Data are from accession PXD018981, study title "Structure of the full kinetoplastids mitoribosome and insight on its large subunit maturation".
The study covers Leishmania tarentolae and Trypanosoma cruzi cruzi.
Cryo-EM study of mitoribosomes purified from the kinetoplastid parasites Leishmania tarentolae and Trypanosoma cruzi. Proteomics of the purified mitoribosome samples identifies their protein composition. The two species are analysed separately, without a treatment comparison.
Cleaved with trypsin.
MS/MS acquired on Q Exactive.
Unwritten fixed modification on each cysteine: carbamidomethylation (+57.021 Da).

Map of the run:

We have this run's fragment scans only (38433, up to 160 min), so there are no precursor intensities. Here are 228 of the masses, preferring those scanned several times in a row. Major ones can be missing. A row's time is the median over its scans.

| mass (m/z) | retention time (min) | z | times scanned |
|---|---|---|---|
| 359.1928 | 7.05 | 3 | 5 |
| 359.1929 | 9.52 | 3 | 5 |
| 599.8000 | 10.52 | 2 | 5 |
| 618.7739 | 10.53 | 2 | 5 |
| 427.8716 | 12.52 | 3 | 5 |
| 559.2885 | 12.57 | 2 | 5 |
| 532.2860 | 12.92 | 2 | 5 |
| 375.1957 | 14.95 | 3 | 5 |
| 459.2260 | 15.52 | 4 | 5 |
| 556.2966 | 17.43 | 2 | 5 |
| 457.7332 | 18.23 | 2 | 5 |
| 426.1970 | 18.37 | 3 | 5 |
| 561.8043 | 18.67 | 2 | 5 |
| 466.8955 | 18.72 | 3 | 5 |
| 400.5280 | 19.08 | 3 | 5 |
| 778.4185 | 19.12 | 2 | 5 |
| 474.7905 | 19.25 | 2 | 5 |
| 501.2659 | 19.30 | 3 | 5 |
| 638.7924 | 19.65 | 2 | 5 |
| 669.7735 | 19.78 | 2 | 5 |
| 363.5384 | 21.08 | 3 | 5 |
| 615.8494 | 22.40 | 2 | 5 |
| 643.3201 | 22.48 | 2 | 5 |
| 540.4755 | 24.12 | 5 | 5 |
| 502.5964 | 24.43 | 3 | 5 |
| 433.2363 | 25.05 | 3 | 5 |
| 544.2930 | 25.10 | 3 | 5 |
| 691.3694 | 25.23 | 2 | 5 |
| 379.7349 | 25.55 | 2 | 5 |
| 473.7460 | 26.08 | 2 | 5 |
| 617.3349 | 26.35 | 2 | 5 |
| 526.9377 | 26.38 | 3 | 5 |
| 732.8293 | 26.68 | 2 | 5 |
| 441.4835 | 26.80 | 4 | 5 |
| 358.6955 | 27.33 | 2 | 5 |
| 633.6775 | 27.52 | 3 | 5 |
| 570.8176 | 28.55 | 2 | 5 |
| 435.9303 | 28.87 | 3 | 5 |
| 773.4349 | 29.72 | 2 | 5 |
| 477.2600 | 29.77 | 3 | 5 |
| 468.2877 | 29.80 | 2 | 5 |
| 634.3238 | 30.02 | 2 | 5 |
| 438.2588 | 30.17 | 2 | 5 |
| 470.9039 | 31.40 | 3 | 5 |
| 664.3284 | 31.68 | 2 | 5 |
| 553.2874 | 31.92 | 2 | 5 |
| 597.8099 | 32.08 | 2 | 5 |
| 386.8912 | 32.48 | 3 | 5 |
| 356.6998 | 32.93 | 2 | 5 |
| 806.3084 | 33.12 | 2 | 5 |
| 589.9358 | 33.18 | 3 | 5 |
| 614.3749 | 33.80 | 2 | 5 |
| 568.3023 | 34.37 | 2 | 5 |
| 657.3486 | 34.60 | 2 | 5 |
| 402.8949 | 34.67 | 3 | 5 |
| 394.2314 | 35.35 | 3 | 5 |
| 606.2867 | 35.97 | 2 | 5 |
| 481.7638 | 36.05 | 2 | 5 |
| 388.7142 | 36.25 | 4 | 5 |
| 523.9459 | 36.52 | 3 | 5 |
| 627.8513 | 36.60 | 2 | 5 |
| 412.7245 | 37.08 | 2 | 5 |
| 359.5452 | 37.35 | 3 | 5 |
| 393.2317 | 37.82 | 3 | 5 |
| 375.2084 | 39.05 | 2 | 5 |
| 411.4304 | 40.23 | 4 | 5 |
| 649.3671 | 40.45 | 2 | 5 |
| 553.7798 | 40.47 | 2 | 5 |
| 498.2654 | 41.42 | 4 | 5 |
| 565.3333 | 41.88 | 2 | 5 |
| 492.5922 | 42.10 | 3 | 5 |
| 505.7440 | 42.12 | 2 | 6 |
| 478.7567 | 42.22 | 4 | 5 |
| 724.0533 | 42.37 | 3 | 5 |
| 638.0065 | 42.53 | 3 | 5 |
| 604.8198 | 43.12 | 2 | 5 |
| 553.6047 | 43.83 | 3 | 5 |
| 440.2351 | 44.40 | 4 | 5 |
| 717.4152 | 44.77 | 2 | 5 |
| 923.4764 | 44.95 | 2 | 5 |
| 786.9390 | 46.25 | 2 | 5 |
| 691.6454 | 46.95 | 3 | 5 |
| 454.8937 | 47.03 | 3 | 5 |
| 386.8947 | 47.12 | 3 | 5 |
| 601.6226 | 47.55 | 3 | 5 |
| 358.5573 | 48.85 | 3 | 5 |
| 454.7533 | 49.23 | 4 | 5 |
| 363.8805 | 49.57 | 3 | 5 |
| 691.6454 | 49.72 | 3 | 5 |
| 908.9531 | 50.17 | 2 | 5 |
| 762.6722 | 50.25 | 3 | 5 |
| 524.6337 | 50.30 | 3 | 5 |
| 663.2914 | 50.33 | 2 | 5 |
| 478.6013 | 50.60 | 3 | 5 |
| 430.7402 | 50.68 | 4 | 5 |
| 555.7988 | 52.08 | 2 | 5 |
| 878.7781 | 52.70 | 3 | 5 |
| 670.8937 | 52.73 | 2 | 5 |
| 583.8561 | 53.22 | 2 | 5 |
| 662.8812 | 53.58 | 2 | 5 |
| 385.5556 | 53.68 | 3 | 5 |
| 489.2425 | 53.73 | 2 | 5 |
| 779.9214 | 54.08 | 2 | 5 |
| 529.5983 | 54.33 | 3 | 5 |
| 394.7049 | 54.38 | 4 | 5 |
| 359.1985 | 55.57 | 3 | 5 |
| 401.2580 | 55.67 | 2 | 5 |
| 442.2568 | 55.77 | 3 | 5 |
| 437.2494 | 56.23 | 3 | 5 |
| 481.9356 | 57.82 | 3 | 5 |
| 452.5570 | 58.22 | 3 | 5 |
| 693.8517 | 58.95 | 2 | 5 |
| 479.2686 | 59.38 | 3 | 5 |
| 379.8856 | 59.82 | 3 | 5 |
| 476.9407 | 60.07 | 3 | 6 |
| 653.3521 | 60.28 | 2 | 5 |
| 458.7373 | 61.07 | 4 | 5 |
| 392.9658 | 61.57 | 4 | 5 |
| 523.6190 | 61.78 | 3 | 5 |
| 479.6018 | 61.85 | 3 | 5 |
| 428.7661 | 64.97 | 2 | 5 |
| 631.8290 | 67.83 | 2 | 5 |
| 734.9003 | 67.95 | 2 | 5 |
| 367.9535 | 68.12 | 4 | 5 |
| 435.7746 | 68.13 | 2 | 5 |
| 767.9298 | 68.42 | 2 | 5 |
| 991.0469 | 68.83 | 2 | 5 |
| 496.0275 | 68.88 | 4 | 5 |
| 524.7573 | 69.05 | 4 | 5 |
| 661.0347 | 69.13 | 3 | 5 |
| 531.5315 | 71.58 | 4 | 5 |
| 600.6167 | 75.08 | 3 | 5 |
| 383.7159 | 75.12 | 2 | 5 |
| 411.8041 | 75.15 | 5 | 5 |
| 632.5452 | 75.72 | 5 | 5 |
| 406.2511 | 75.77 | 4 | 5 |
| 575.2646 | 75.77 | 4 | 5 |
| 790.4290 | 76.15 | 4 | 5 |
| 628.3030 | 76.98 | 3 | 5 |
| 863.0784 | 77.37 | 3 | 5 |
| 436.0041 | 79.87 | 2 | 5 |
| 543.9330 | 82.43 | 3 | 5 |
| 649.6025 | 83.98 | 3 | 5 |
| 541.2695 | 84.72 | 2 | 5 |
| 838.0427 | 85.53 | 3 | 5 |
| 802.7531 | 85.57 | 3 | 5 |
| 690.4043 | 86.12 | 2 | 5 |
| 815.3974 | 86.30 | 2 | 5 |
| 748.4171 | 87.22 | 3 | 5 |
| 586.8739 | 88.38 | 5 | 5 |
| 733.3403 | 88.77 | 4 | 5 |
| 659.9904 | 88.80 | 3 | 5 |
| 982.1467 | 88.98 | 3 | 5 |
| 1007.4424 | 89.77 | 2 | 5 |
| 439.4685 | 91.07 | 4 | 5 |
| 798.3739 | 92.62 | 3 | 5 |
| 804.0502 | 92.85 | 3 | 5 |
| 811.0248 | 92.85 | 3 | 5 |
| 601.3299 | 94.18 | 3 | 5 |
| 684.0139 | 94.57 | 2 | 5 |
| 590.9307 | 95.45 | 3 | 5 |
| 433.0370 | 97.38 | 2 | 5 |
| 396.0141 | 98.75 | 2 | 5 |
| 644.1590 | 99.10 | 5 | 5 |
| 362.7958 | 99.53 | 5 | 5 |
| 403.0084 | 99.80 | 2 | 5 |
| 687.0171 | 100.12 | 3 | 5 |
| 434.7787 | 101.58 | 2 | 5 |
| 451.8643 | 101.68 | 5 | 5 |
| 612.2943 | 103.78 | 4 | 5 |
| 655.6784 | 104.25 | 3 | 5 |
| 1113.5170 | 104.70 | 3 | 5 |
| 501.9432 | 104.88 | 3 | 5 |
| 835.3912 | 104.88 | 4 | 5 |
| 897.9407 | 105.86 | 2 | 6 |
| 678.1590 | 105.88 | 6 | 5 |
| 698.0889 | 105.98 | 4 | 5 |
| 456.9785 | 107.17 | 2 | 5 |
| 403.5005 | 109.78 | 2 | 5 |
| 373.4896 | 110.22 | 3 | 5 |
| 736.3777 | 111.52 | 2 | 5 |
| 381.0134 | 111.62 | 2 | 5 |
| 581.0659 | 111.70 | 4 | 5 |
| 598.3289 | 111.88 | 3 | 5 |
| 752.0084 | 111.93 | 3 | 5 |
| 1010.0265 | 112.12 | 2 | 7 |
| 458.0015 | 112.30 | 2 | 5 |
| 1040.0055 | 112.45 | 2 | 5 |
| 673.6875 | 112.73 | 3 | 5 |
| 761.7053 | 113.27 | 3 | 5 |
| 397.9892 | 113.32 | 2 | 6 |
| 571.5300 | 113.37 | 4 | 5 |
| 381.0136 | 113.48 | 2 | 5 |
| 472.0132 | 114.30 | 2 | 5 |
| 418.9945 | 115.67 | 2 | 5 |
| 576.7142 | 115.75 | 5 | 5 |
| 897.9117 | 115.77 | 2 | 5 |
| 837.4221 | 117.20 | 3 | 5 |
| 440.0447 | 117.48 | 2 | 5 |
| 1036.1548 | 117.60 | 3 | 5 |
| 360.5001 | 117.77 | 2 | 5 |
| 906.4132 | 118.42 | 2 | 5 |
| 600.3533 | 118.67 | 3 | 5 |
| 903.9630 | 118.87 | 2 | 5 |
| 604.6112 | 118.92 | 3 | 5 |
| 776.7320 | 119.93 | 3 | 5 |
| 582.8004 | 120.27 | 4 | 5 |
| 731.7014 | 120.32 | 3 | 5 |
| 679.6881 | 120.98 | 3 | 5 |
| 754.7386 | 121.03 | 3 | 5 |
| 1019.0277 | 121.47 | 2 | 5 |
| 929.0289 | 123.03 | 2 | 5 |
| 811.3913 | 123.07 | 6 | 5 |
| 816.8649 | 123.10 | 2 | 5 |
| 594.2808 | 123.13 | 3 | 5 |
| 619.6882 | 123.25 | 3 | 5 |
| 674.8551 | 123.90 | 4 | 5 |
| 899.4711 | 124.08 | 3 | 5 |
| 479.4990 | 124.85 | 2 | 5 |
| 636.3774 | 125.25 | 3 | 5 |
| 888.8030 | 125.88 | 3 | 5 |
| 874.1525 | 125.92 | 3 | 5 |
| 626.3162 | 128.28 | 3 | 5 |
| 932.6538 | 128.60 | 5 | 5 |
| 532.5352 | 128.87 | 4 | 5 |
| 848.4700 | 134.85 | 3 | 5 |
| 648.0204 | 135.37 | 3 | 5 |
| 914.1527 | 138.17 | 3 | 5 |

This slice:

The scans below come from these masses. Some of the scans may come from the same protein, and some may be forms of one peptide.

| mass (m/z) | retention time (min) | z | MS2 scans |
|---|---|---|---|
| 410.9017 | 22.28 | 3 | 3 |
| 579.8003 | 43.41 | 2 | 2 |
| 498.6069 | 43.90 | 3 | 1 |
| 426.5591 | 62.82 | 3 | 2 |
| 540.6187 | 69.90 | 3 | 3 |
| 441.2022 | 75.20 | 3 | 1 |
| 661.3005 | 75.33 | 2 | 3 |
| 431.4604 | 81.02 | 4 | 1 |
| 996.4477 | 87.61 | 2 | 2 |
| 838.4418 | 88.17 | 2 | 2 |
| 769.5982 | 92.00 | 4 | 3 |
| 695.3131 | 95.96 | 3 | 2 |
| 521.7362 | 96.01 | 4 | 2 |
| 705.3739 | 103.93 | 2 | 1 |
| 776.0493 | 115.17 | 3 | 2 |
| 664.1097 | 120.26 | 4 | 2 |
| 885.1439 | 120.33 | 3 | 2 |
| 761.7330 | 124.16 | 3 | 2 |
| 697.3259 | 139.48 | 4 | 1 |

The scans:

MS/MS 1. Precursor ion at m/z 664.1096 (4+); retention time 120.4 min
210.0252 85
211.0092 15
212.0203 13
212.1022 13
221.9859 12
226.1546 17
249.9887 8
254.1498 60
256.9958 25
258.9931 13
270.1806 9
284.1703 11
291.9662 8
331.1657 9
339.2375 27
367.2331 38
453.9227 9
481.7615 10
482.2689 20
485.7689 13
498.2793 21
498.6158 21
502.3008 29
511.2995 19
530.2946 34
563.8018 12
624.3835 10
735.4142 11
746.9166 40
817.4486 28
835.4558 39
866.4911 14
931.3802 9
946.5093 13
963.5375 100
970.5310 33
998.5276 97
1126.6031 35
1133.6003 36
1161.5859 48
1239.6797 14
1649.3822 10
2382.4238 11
Identified fragments: 284.17 = y2 | 511.30 = y4 | 624.38 = y5 | 866.49 = y7 | 963.54 = y8 | 482.27 = y8 2+ | 1126.60 = y9 | 563.80 = y9 2+ | 1239.68 = y10 | 746.92 = y13 2+ | 498.28 = y13 3+ | 835.46 = b7 | 998.53 = b8 | 1161.59 = b9 | 735.41 = y6-NH3 | 946.51 = y8-NH3 | 1133.60 = y19-NH3 2+ | 817.45 = b7-H2O | 970.53 = a8 | 212.10 = internal-PN | 254.15 = internal-PGV | 270.18 = internal-GVL | 367.23 = internal-PGVL | 530.29 = internal-PGVLY | 498.62 = y13 3+ M+1
Best candidate: ITRLYTSYYPGVLYPNQLVQHK
Conf.: 90%
Protein: Uncharacterized protein (C3747_28g79, A0A2V2X490, Trypanosoma cruzi)

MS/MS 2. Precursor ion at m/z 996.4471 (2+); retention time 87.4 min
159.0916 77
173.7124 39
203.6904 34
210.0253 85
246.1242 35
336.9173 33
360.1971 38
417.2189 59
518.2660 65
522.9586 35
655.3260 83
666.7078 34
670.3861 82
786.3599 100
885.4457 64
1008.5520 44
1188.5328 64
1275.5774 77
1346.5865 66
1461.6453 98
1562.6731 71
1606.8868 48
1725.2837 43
Identified fragments: 360.20 = y3 | 417.22 = y4 | 518.27 = y5 | 655.33 = y6 | 786.36 = y7 | 885.45 = y8 | 1188.53 = y11 | 1275.58 = y12 | 1346.59 = y13 | 1461.65 = y14 | 1562.67 = y15 | 159.09 = immonium W
Best candidate: GVSWTDASSTDVMHTGNAR
Conf.: 99%
Protein: Uncharacterized protein (C3747_28g79, A0A2V2X490, Trypanosoma cruzi)

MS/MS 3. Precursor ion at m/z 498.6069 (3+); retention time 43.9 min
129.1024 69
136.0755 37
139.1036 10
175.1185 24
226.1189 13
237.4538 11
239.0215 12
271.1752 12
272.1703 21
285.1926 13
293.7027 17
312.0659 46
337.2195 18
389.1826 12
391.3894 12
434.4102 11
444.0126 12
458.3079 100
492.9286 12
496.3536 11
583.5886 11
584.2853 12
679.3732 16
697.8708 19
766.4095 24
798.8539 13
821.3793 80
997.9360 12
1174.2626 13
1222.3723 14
Identified fragments: 175.12 = y1 | 458.31 = y4 | 293.70 = y5 2+ | 337.22 = y6 2+ | 697.87 = y12 2+ | 821.38 = b7 | 271.18 = y2-NH3 | 285.19 = y5-NH3 2+ | 492.93 = p-NH3 3+ | 136.08 = immonium Y
Best candidate: VYRETGDSKGIIR
Conf.: 90%
Protein: Uncharacterized protein (C3747_28g79, A0A2V2X490, Trypanosoma cruzi)

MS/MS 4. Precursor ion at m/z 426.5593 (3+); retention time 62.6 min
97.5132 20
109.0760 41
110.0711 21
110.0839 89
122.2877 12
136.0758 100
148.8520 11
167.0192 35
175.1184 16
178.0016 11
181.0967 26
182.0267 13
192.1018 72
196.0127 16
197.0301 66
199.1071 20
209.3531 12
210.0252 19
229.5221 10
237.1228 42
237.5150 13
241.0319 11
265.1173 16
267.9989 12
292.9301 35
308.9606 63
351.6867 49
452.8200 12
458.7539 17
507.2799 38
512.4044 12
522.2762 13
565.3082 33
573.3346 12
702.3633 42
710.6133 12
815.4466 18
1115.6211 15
Identified fragments: 175.12 = y1 | 565.31 = y4 | 702.36 = y5 | 351.69 = y5 2+ | 815.45 = y6 | 458.75 = y7 2+ | 507.28 = y8 2+ | 265.12 = b2 | 237.12 = a2 | 110.07 = immonium H | 136.08 = immonium Y
Best candidate: YTPTIHQVYR
Conf.: 99%
Protein: Uncharacterized protein (C3747_28g79, A0A2V2X490, Trypanosoma cruzi)

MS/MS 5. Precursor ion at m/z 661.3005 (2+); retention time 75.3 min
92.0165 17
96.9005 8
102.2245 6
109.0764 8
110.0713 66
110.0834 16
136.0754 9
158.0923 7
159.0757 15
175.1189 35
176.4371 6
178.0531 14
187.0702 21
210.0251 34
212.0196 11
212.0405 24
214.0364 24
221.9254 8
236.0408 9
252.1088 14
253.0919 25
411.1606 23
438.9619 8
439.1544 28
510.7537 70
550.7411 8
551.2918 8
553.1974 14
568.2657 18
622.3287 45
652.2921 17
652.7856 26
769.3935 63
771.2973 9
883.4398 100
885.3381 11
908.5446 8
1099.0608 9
Identified fragments: 175.12 = y1 | 551.29 = y4 | 622.33 = y5 | 769.39 = y6 | 883.44 = y7 | 510.75 = y8 2+ | 568.27 = y9 2+ | 187.07 = b2 | 439.15 = b4 | 553.20 = b5 | 771.30 = b7 | 885.34 = b8 | 158.09 = y1-NH3 | 159.08 = a2 | 411.16 = a4 | 652.29 = p-H2O 2+ | 652.79 = p-NH3 2+ | 252.11 = internal-HN | 253.09 = internal-DH | 110.07 = immonium H | 136.08 = immonium Y
Best candidate: DADHNFANYVR
Conf.: 99%
Protein: Uncharacterized protein (C3747_28g79, A0A2V2X490, Trypanosoma cruzi)

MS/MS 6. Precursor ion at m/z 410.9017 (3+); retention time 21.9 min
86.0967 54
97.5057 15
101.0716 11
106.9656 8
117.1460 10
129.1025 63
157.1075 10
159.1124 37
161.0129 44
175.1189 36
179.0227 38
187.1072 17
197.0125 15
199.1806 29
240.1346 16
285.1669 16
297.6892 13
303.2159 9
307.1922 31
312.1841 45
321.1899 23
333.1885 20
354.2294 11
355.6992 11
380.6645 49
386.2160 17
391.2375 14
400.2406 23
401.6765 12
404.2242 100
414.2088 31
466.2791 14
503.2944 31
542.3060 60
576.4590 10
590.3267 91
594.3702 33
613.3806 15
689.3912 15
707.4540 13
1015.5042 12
Identified fragments: 175.12 = y1 | 333.19 = y3 | 404.22 = y4 | 503.29 = y5 | 590.33 = y6 | 689.39 = y7 | 285.17 = b2 | 414.21 = b3 | 542.31 = b4 | 321.19 = b5 2+ | 157.11 = y1-H2O | 400.24 = y8-H2O 2+ | 312.18 = b5-H2O 2+ | 355.70 = b6-H2O 2+ | 386.22 = a3 | 159.11 = internal-VS-CO | 187.11 = internal-VS | 101.07 = immonium Q
Best candidate: RQEKVSVATGR
Conf.: 99%
Protein: Uncharacterized protein (C3747_28g79, A0A2V2X490, Trypanosoma cruzi)

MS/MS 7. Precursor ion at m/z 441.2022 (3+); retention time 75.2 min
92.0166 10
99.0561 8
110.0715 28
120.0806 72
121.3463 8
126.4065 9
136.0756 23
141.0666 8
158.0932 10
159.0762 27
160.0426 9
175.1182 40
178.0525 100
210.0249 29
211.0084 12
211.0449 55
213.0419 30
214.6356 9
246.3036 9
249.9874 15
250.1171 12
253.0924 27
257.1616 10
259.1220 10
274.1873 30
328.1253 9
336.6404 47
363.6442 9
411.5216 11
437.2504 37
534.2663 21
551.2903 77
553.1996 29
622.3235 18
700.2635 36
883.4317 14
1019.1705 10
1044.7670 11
Same neutral mass as scan 5, in a different charge state and at about the same time. Shared peaks include scan 5's b5, y1, y4, y5 and y7.
Identified fragments: 175.12 = y1 | 274.19 = y2 | 437.25 = y3 | 551.29 = y4 | 622.32 = y5 | 883.43 = y7 | 553.20 = b5 | 700.26 = b6 | 158.09 = y1-NH3 | 257.16 = y2-NH3 | 534.27 = y4-NH3 | 159.08 = a2 | 253.09 = internal-DH | 110.07 = immonium H | 120.08 = immonium F | 136.08 = immonium Y
Best candidate: DADHNFANYVR
Conf.: 99%
Protein: Uncharacterized protein (C3747_28g79, A0A2V2X490, Trypanosoma cruzi)

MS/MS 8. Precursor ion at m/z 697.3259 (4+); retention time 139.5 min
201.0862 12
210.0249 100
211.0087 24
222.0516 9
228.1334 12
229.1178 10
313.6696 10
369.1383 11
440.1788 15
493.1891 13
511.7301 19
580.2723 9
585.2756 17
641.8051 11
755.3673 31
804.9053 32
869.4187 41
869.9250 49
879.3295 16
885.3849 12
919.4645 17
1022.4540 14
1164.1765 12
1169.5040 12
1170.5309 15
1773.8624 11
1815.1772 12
Identified fragments: 585.28 = y5 | 885.38 = y7 | 1022.45 = y8 | 511.73 = y8 2+ | 1169.50 = y9 | 641.81 = y10 2+ | 755.37 = y12 2+ | 804.91 = y13 2+ | 869.42 = y14 2+ | 879.33 = b8 | 369.14 = b4-H2O | 440.18 = b5-H2O | 201.09 = internal-AE | 228.13 = internal-LN | 229.12 = internal-VE | 493.19 = internal-EAYE | 869.93 = y14 2+ M+1
Best candidate: EGAEAYEEAVEVLNLFHNWGESHR
Conf.: 90%
Protein: Uncharacterized protein (C3747_28g79, A0A2V2X490, Trypanosoma cruzi)

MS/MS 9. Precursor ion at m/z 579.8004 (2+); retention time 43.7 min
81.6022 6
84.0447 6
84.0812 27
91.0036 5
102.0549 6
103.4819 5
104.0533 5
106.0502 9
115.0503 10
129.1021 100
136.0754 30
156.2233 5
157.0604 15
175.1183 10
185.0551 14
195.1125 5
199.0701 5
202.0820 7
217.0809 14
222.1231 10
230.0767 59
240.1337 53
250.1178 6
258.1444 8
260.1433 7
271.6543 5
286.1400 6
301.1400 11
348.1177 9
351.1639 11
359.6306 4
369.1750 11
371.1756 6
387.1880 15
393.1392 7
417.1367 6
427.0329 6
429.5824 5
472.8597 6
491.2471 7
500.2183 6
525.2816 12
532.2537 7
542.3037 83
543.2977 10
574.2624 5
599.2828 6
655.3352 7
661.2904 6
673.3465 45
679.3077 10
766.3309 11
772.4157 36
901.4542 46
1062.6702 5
Identified fragments: 175.12 = y1 | 542.30 = y5 | 271.65 = y5 2+ | 673.35 = y6 | 772.42 = y7 | 901.45 = y8 | 258.14 = b2 | 387.19 = b3 | 525.28 = y5-NH3 | 240.13 = b2-H2O | 369.18 = b3-H2O | 599.28 = b5-H2O | 102.05 = a1 | 84.04 = immonium E-H2O | 84.08 = immonium K-NH3 | 104.05 = immonium M
Best candidate: EKEVMPGVNR
Conf.: 99%
Protein: Uncharacterized protein (C3747_28g79, A0A2V2X490, Trypanosoma cruzi)

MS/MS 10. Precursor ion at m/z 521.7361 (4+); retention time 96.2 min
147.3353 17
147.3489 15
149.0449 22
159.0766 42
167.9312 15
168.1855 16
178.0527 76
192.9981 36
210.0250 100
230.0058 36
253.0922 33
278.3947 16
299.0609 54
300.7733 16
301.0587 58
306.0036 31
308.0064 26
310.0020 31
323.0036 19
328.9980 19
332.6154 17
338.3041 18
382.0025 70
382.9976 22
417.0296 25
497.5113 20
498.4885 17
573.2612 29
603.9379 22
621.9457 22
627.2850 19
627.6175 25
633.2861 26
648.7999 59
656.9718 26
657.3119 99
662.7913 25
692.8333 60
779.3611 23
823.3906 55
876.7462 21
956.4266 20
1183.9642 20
Identified fragments: 657.31 = y10 2+ | 692.83 = y11 2+ | 823.39 = y13 2+ | 633.29 = y15 3+ | 656.97 = y16 3+ | 573.26 = b14 3+ | 627.62 = b15 3+ | 648.80 = y10-NH3 2+ | 159.08 = a2
Best candidate: DADHNFANYVRREEYNA
Conf.: 90%
Protein: Uncharacterized protein (C3747_28g79, A0A2V2X490, Trypanosoma cruzi)

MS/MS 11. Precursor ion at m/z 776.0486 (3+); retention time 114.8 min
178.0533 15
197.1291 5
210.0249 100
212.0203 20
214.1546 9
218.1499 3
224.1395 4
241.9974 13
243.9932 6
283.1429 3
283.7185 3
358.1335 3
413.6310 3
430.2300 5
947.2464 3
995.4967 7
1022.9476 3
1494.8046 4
Identified fragments: none made
Best candidate: no peptide assigned

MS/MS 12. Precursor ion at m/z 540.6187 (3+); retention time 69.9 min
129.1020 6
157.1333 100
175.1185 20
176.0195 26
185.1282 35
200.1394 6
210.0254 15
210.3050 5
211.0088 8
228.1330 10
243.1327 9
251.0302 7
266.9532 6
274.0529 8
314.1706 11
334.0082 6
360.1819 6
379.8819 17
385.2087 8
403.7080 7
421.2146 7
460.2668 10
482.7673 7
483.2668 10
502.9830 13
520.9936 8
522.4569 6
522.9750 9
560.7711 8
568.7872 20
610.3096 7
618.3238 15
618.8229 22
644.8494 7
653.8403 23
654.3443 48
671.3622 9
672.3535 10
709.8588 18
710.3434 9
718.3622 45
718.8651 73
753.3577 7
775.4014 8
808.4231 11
Identified fragments: none made
Best candidate: unidentified

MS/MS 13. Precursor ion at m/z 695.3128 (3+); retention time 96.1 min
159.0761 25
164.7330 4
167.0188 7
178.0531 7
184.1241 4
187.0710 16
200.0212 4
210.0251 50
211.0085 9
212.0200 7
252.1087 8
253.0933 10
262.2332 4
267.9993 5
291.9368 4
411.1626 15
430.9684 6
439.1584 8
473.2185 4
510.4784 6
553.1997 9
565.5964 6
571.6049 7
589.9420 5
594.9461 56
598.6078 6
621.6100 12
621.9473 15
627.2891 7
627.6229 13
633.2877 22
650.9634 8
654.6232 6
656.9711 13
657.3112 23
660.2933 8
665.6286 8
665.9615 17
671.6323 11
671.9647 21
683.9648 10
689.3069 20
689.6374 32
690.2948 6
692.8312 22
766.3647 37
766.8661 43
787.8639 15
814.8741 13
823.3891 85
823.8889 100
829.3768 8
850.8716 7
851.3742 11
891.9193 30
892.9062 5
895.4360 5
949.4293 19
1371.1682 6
Same neutral mass as scan 10, at another charge and at about the same time. Shared peaks include that scan's y10 2+, y11 2+, y13 2+, y15 3+ and y16 3+.
Identified fragments: 657.31 = y10 2+ | 692.83 = y11 2+ | 766.36 = y12 2+ | 823.39 = y13 2+ | 891.92 = y14 2+ | 594.95 = y14 3+ | 949.43 = y15 2+ | 633.29 = y15 3+ | 656.97 = y16 3+ | 187.07 = b2 | 439.16 = b4 | 553.20 = b5 | 814.87 = y13-NH3 2+ | 850.87 = b14-NH3 2+ | 159.08 = a2 | 411.16 = a4 | 689.31 = p-H2O 3+ | 689.64 = p-NH3 3+ | 766.87 = y12 2+ M+1 | 823.89 = y13 2+ M+1 | 851.37 = b14-NH3 2+ M+1
Best candidate: DADHNFANYVRREEYNA
Conf.: 90%
Protein: Uncharacterized protein (C3747_28g79, A0A2V2X490, Trypanosoma cruzi)

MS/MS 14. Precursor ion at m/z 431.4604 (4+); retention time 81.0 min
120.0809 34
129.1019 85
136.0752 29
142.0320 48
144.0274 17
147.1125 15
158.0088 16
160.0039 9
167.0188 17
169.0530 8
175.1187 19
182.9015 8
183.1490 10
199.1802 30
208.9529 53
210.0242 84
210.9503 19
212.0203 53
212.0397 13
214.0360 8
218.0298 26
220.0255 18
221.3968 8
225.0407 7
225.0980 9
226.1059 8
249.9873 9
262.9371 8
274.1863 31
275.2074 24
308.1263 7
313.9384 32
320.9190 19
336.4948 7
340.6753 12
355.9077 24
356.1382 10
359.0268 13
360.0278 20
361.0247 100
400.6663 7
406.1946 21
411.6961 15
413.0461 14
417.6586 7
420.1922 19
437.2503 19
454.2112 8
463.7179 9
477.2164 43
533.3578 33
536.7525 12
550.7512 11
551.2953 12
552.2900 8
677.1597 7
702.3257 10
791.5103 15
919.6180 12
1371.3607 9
Identified fragments: 175.12 = y1 | 274.19 = y2 | 437.25 = y3 | 551.30 = y4 | 702.33 = b6 | 420.19 = b7 2+ | 477.22 = b8 2+ | 550.75 = b9 2+ | 120.08 = immonium F | 136.08 = immonium Y
Best candidate: MLRDADHNFANYVR picked at isotope +1
Conf.: 99%
Protein: Uncharacterized protein (C3747_28g79, A0A2V2X490, Trypanosoma cruzi)

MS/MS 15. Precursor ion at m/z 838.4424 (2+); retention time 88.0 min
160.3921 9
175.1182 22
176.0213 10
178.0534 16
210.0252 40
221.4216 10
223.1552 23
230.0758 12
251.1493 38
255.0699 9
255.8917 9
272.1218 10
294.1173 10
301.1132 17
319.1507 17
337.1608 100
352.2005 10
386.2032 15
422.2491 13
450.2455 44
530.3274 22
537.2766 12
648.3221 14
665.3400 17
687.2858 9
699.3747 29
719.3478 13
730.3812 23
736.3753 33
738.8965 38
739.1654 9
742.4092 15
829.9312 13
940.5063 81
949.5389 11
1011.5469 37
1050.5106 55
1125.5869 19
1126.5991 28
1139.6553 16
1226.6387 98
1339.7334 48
Identified fragments: 175.12 = y1 | 530.33 = y4 | 742.41 = y6 | 940.51 = y8 | 1011.55 = y9 | 1125.59 = y10 | 1226.64 = y11 | 1339.73 = y12 | 738.90 = y13 2+ | 337.16 = b3 | 450.25 = b4 | 665.34 = b6 | 736.38 = b7 | 730.38 = y13-NH3 2+ | 319.15 = b3-H2O | 648.32 = b6-NH3 | 719.35 = b7-NH3 | 422.25 = a4 | 829.93 = p-NH3 2+ | 223.16 = internal-HL-CO | 251.15 = internal-HL | 352.20 = internal-HLT
Best candidate: AQHLTNAPTPDELLR
Conf.: 99%
Protein: Uncharacterized protein (C3747_28g79, A0A2V2X490, Trypanosoma cruzi)

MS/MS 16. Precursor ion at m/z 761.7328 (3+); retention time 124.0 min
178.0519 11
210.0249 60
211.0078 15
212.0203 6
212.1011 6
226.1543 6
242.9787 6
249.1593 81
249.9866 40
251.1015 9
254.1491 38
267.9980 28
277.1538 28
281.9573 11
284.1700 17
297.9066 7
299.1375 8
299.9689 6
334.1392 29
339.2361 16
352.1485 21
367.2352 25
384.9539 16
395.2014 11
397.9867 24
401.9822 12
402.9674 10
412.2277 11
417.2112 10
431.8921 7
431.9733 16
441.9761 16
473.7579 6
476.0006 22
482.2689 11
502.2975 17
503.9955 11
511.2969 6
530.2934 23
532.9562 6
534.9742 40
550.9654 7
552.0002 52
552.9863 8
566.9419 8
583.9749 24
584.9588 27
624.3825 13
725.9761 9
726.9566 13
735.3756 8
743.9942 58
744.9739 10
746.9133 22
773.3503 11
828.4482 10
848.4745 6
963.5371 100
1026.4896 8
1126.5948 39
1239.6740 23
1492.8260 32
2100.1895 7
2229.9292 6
Relative to scan 1, this peptide measures about 370.23 Da lighter. Recurring here: scan 1's y2, y4, y5, y8, y8 2+, y9, y10 and y13 2+.
Identified fragments: 284.17 = y2 | 412.23 = y3 | 511.30 = y4 | 624.38 = y5 | 963.54 = y8 | 482.27 = y8 2+ | 1126.59 = y9 | 1239.67 = y10 | 1492.83 = y13 | 746.91 = y13 2+ | 828.45 = y14 2+ | 277.15 = b2 | 395.20 = y3-NH3 | 473.76 = y8-NH3 2+ | 773.35 = b6-H2O | 1026.49 = b9-H2O | 249.16 = a2 | 254.15 = internal-PGV | 334.14 = internal-YTS-H2O | 352.15 = internal-YTS | 367.24 = internal-PGVL | 417.21 = internal-YPGV | 530.29 = internal-PGVLY
Best candidate: LYTSYYPGVLYPNQLVQHK
Conf.: 99%
Protein: Uncharacterized protein (C3747_28g79, A0A2V2X490, Trypanosoma cruzi)

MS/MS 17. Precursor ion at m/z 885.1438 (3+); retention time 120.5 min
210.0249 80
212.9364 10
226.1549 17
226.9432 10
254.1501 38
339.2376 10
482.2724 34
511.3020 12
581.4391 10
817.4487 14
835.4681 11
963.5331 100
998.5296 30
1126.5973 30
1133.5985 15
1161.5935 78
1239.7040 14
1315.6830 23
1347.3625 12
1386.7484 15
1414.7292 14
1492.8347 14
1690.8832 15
The same neutral mass as scan 1, in a different charge state and at about the same time. The peaks in common include scan 1's b7, b8, b9, y4, y8, y8 2+, y9 and y10.
Identified fragments: 511.30 = y4 | 963.53 = y8 | 482.27 = y8 2+ | 1126.60 = y9 | 1239.70 = y10 | 1492.83 = y13 | 835.47 = b7 | 998.53 = b8 | 1161.59 = b9 | 1315.68 = b11 | 1414.73 = b12 | 1690.88 = b14 | 1133.60 = y19-NH3 2+ | 817.45 = b7-H2O | 1386.75 = a12 | 254.15 = internal-PGV
Best candidate: ITRLYTSYYPGVLYPNQLVQHK
Conf.: 90%
Protein: Uncharacterized protein (C3747_28g79, A0A2V2X490, Trypanosoma cruzi)

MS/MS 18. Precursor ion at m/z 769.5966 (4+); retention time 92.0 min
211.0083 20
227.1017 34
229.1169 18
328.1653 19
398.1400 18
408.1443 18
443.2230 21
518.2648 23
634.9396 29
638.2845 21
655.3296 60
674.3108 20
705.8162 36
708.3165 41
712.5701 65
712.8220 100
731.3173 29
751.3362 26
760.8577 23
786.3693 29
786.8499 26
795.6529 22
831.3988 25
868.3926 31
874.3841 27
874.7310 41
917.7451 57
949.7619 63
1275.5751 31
Against scan 2, this peptide measures about 1083.48 Da heavier. Shared peaks include that scan's y5, y6, y7 and y12.
Identified fragments: 518.26 = y5 | 655.33 = y6 | 328.17 = y6 2+ | 786.37 = y7 | 443.22 = y8 2+ | 1275.58 = y12 | 638.28 = y12 2+ | 731.32 = y14 2+ | 874.38 = y24 3+ | 949.76 = y26 3+ | 712.57 = y26 4+ | 229.12 = b2 | 868.39 = y8-NH3 | 712.82 = y26 4+ M+1
Best candidate: EVPEENETRGVSWTDASSTDVMHTGNAR
Conf.: 90%
Protein: Uncharacterized protein (C3747_28g79, A0A2V2X490, Trypanosoma cruzi)

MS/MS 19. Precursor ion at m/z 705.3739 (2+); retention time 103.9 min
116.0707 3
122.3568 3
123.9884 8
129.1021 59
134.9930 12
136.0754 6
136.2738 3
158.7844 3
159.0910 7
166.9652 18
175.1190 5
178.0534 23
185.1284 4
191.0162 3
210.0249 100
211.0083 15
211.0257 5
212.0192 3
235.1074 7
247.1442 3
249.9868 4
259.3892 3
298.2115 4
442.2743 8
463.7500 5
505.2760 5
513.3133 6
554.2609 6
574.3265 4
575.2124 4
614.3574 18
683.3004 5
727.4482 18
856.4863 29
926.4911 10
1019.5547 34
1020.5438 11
Identified fragments: 175.12 = y1 | 442.27 = y4 | 513.31 = y5 | 614.36 = y6 | 727.45 = y7 | 856.49 = y8 | 1019.55 = y9 | 574.33 = y10 2+ | 554.26 = b4 | 683.30 = b5 | 235.11 = a2 | 136.08 = immonium Y
Best candidate: DFKYELTAPIGR
Conf.: 99%
Protein: Uncharacterized protein (C3747_28g79, A0A2V2X490, Trypanosoma cruzi)

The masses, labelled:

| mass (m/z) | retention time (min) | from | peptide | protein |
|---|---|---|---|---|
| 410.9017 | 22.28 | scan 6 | RQEKVSVATGR | Uncharacterized protein (A0A2V2X490) |
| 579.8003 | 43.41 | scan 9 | EKEVMPGVNR | Uncharacterized protein (A0A2V2X490) |
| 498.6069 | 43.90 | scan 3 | VYRETGDSKGIIR | Uncharacterized protein (A0A2V2X490) |
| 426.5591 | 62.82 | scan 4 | YTPTIHQVYR | Uncharacterized protein (A0A2V2X490) |
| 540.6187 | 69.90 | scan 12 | no label | - |
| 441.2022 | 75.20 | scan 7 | DADHNFANYVR | Uncharacterized protein (A0A2V2X490) |
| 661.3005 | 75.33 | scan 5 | DADHNFANYVR | Uncharacterized protein (A0A2V2X490) |
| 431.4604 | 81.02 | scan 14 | MLRDADHNFANYVR picked at isotope +1 | Uncharacterized protein (A0A2V2X490) |
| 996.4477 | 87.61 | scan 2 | GVSWTDASSTDVMHTGNAR | Uncharacterized protein (A0A2V2X490) |
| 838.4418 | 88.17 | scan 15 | AQHLTNAPTPDELLR | Uncharacterized protein (A0A2V2X490) |
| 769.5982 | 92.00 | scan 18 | EVPEENETRGVSWTDASSTDVMHTGNAR | Uncharacterized protein (A0A2V2X490) |
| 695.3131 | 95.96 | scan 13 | DADHNFANYVRREEYNA | Uncharacterized protein (A0A2V2X490) |
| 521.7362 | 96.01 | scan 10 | DADHNFANYVRREEYNA | Uncharacterized protein (A0A2V2X490) |
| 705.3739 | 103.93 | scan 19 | DFKYELTAPIGR | Uncharacterized protein (A0A2V2X490) |
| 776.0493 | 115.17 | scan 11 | no label | - |
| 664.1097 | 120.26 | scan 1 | ITRLYTSYYPGVLYPNQLVQHK | Uncharacterized protein (A0A2V2X490) |
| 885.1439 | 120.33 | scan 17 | ITRLYTSYYPGVLYPNQLVQHK | Uncharacterized protein (A0A2V2X490) |
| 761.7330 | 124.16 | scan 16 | LYTSYYPGVLYPNQLVQHK | Uncharacterized protein (A0A2V2X490) |
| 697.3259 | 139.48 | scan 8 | EGAEAYEEAVEVLNLFHNWGESHR | Uncharacterized protein (A0A2V2X490) |

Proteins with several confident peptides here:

- Scans 1, 2, 3, 4, 5, 6, 7, 8, 9, 10, 13, 14, 15, 16, 17, 18 and 19: 14 peptides of Uncharacterized protein (C3747_28g79, A0A2V2X490, Trypanosoma cruzi). These scans cover residues 27-48, 77-115, 225-248, 293-305, 339-385 and 404-423 of its 423 residues.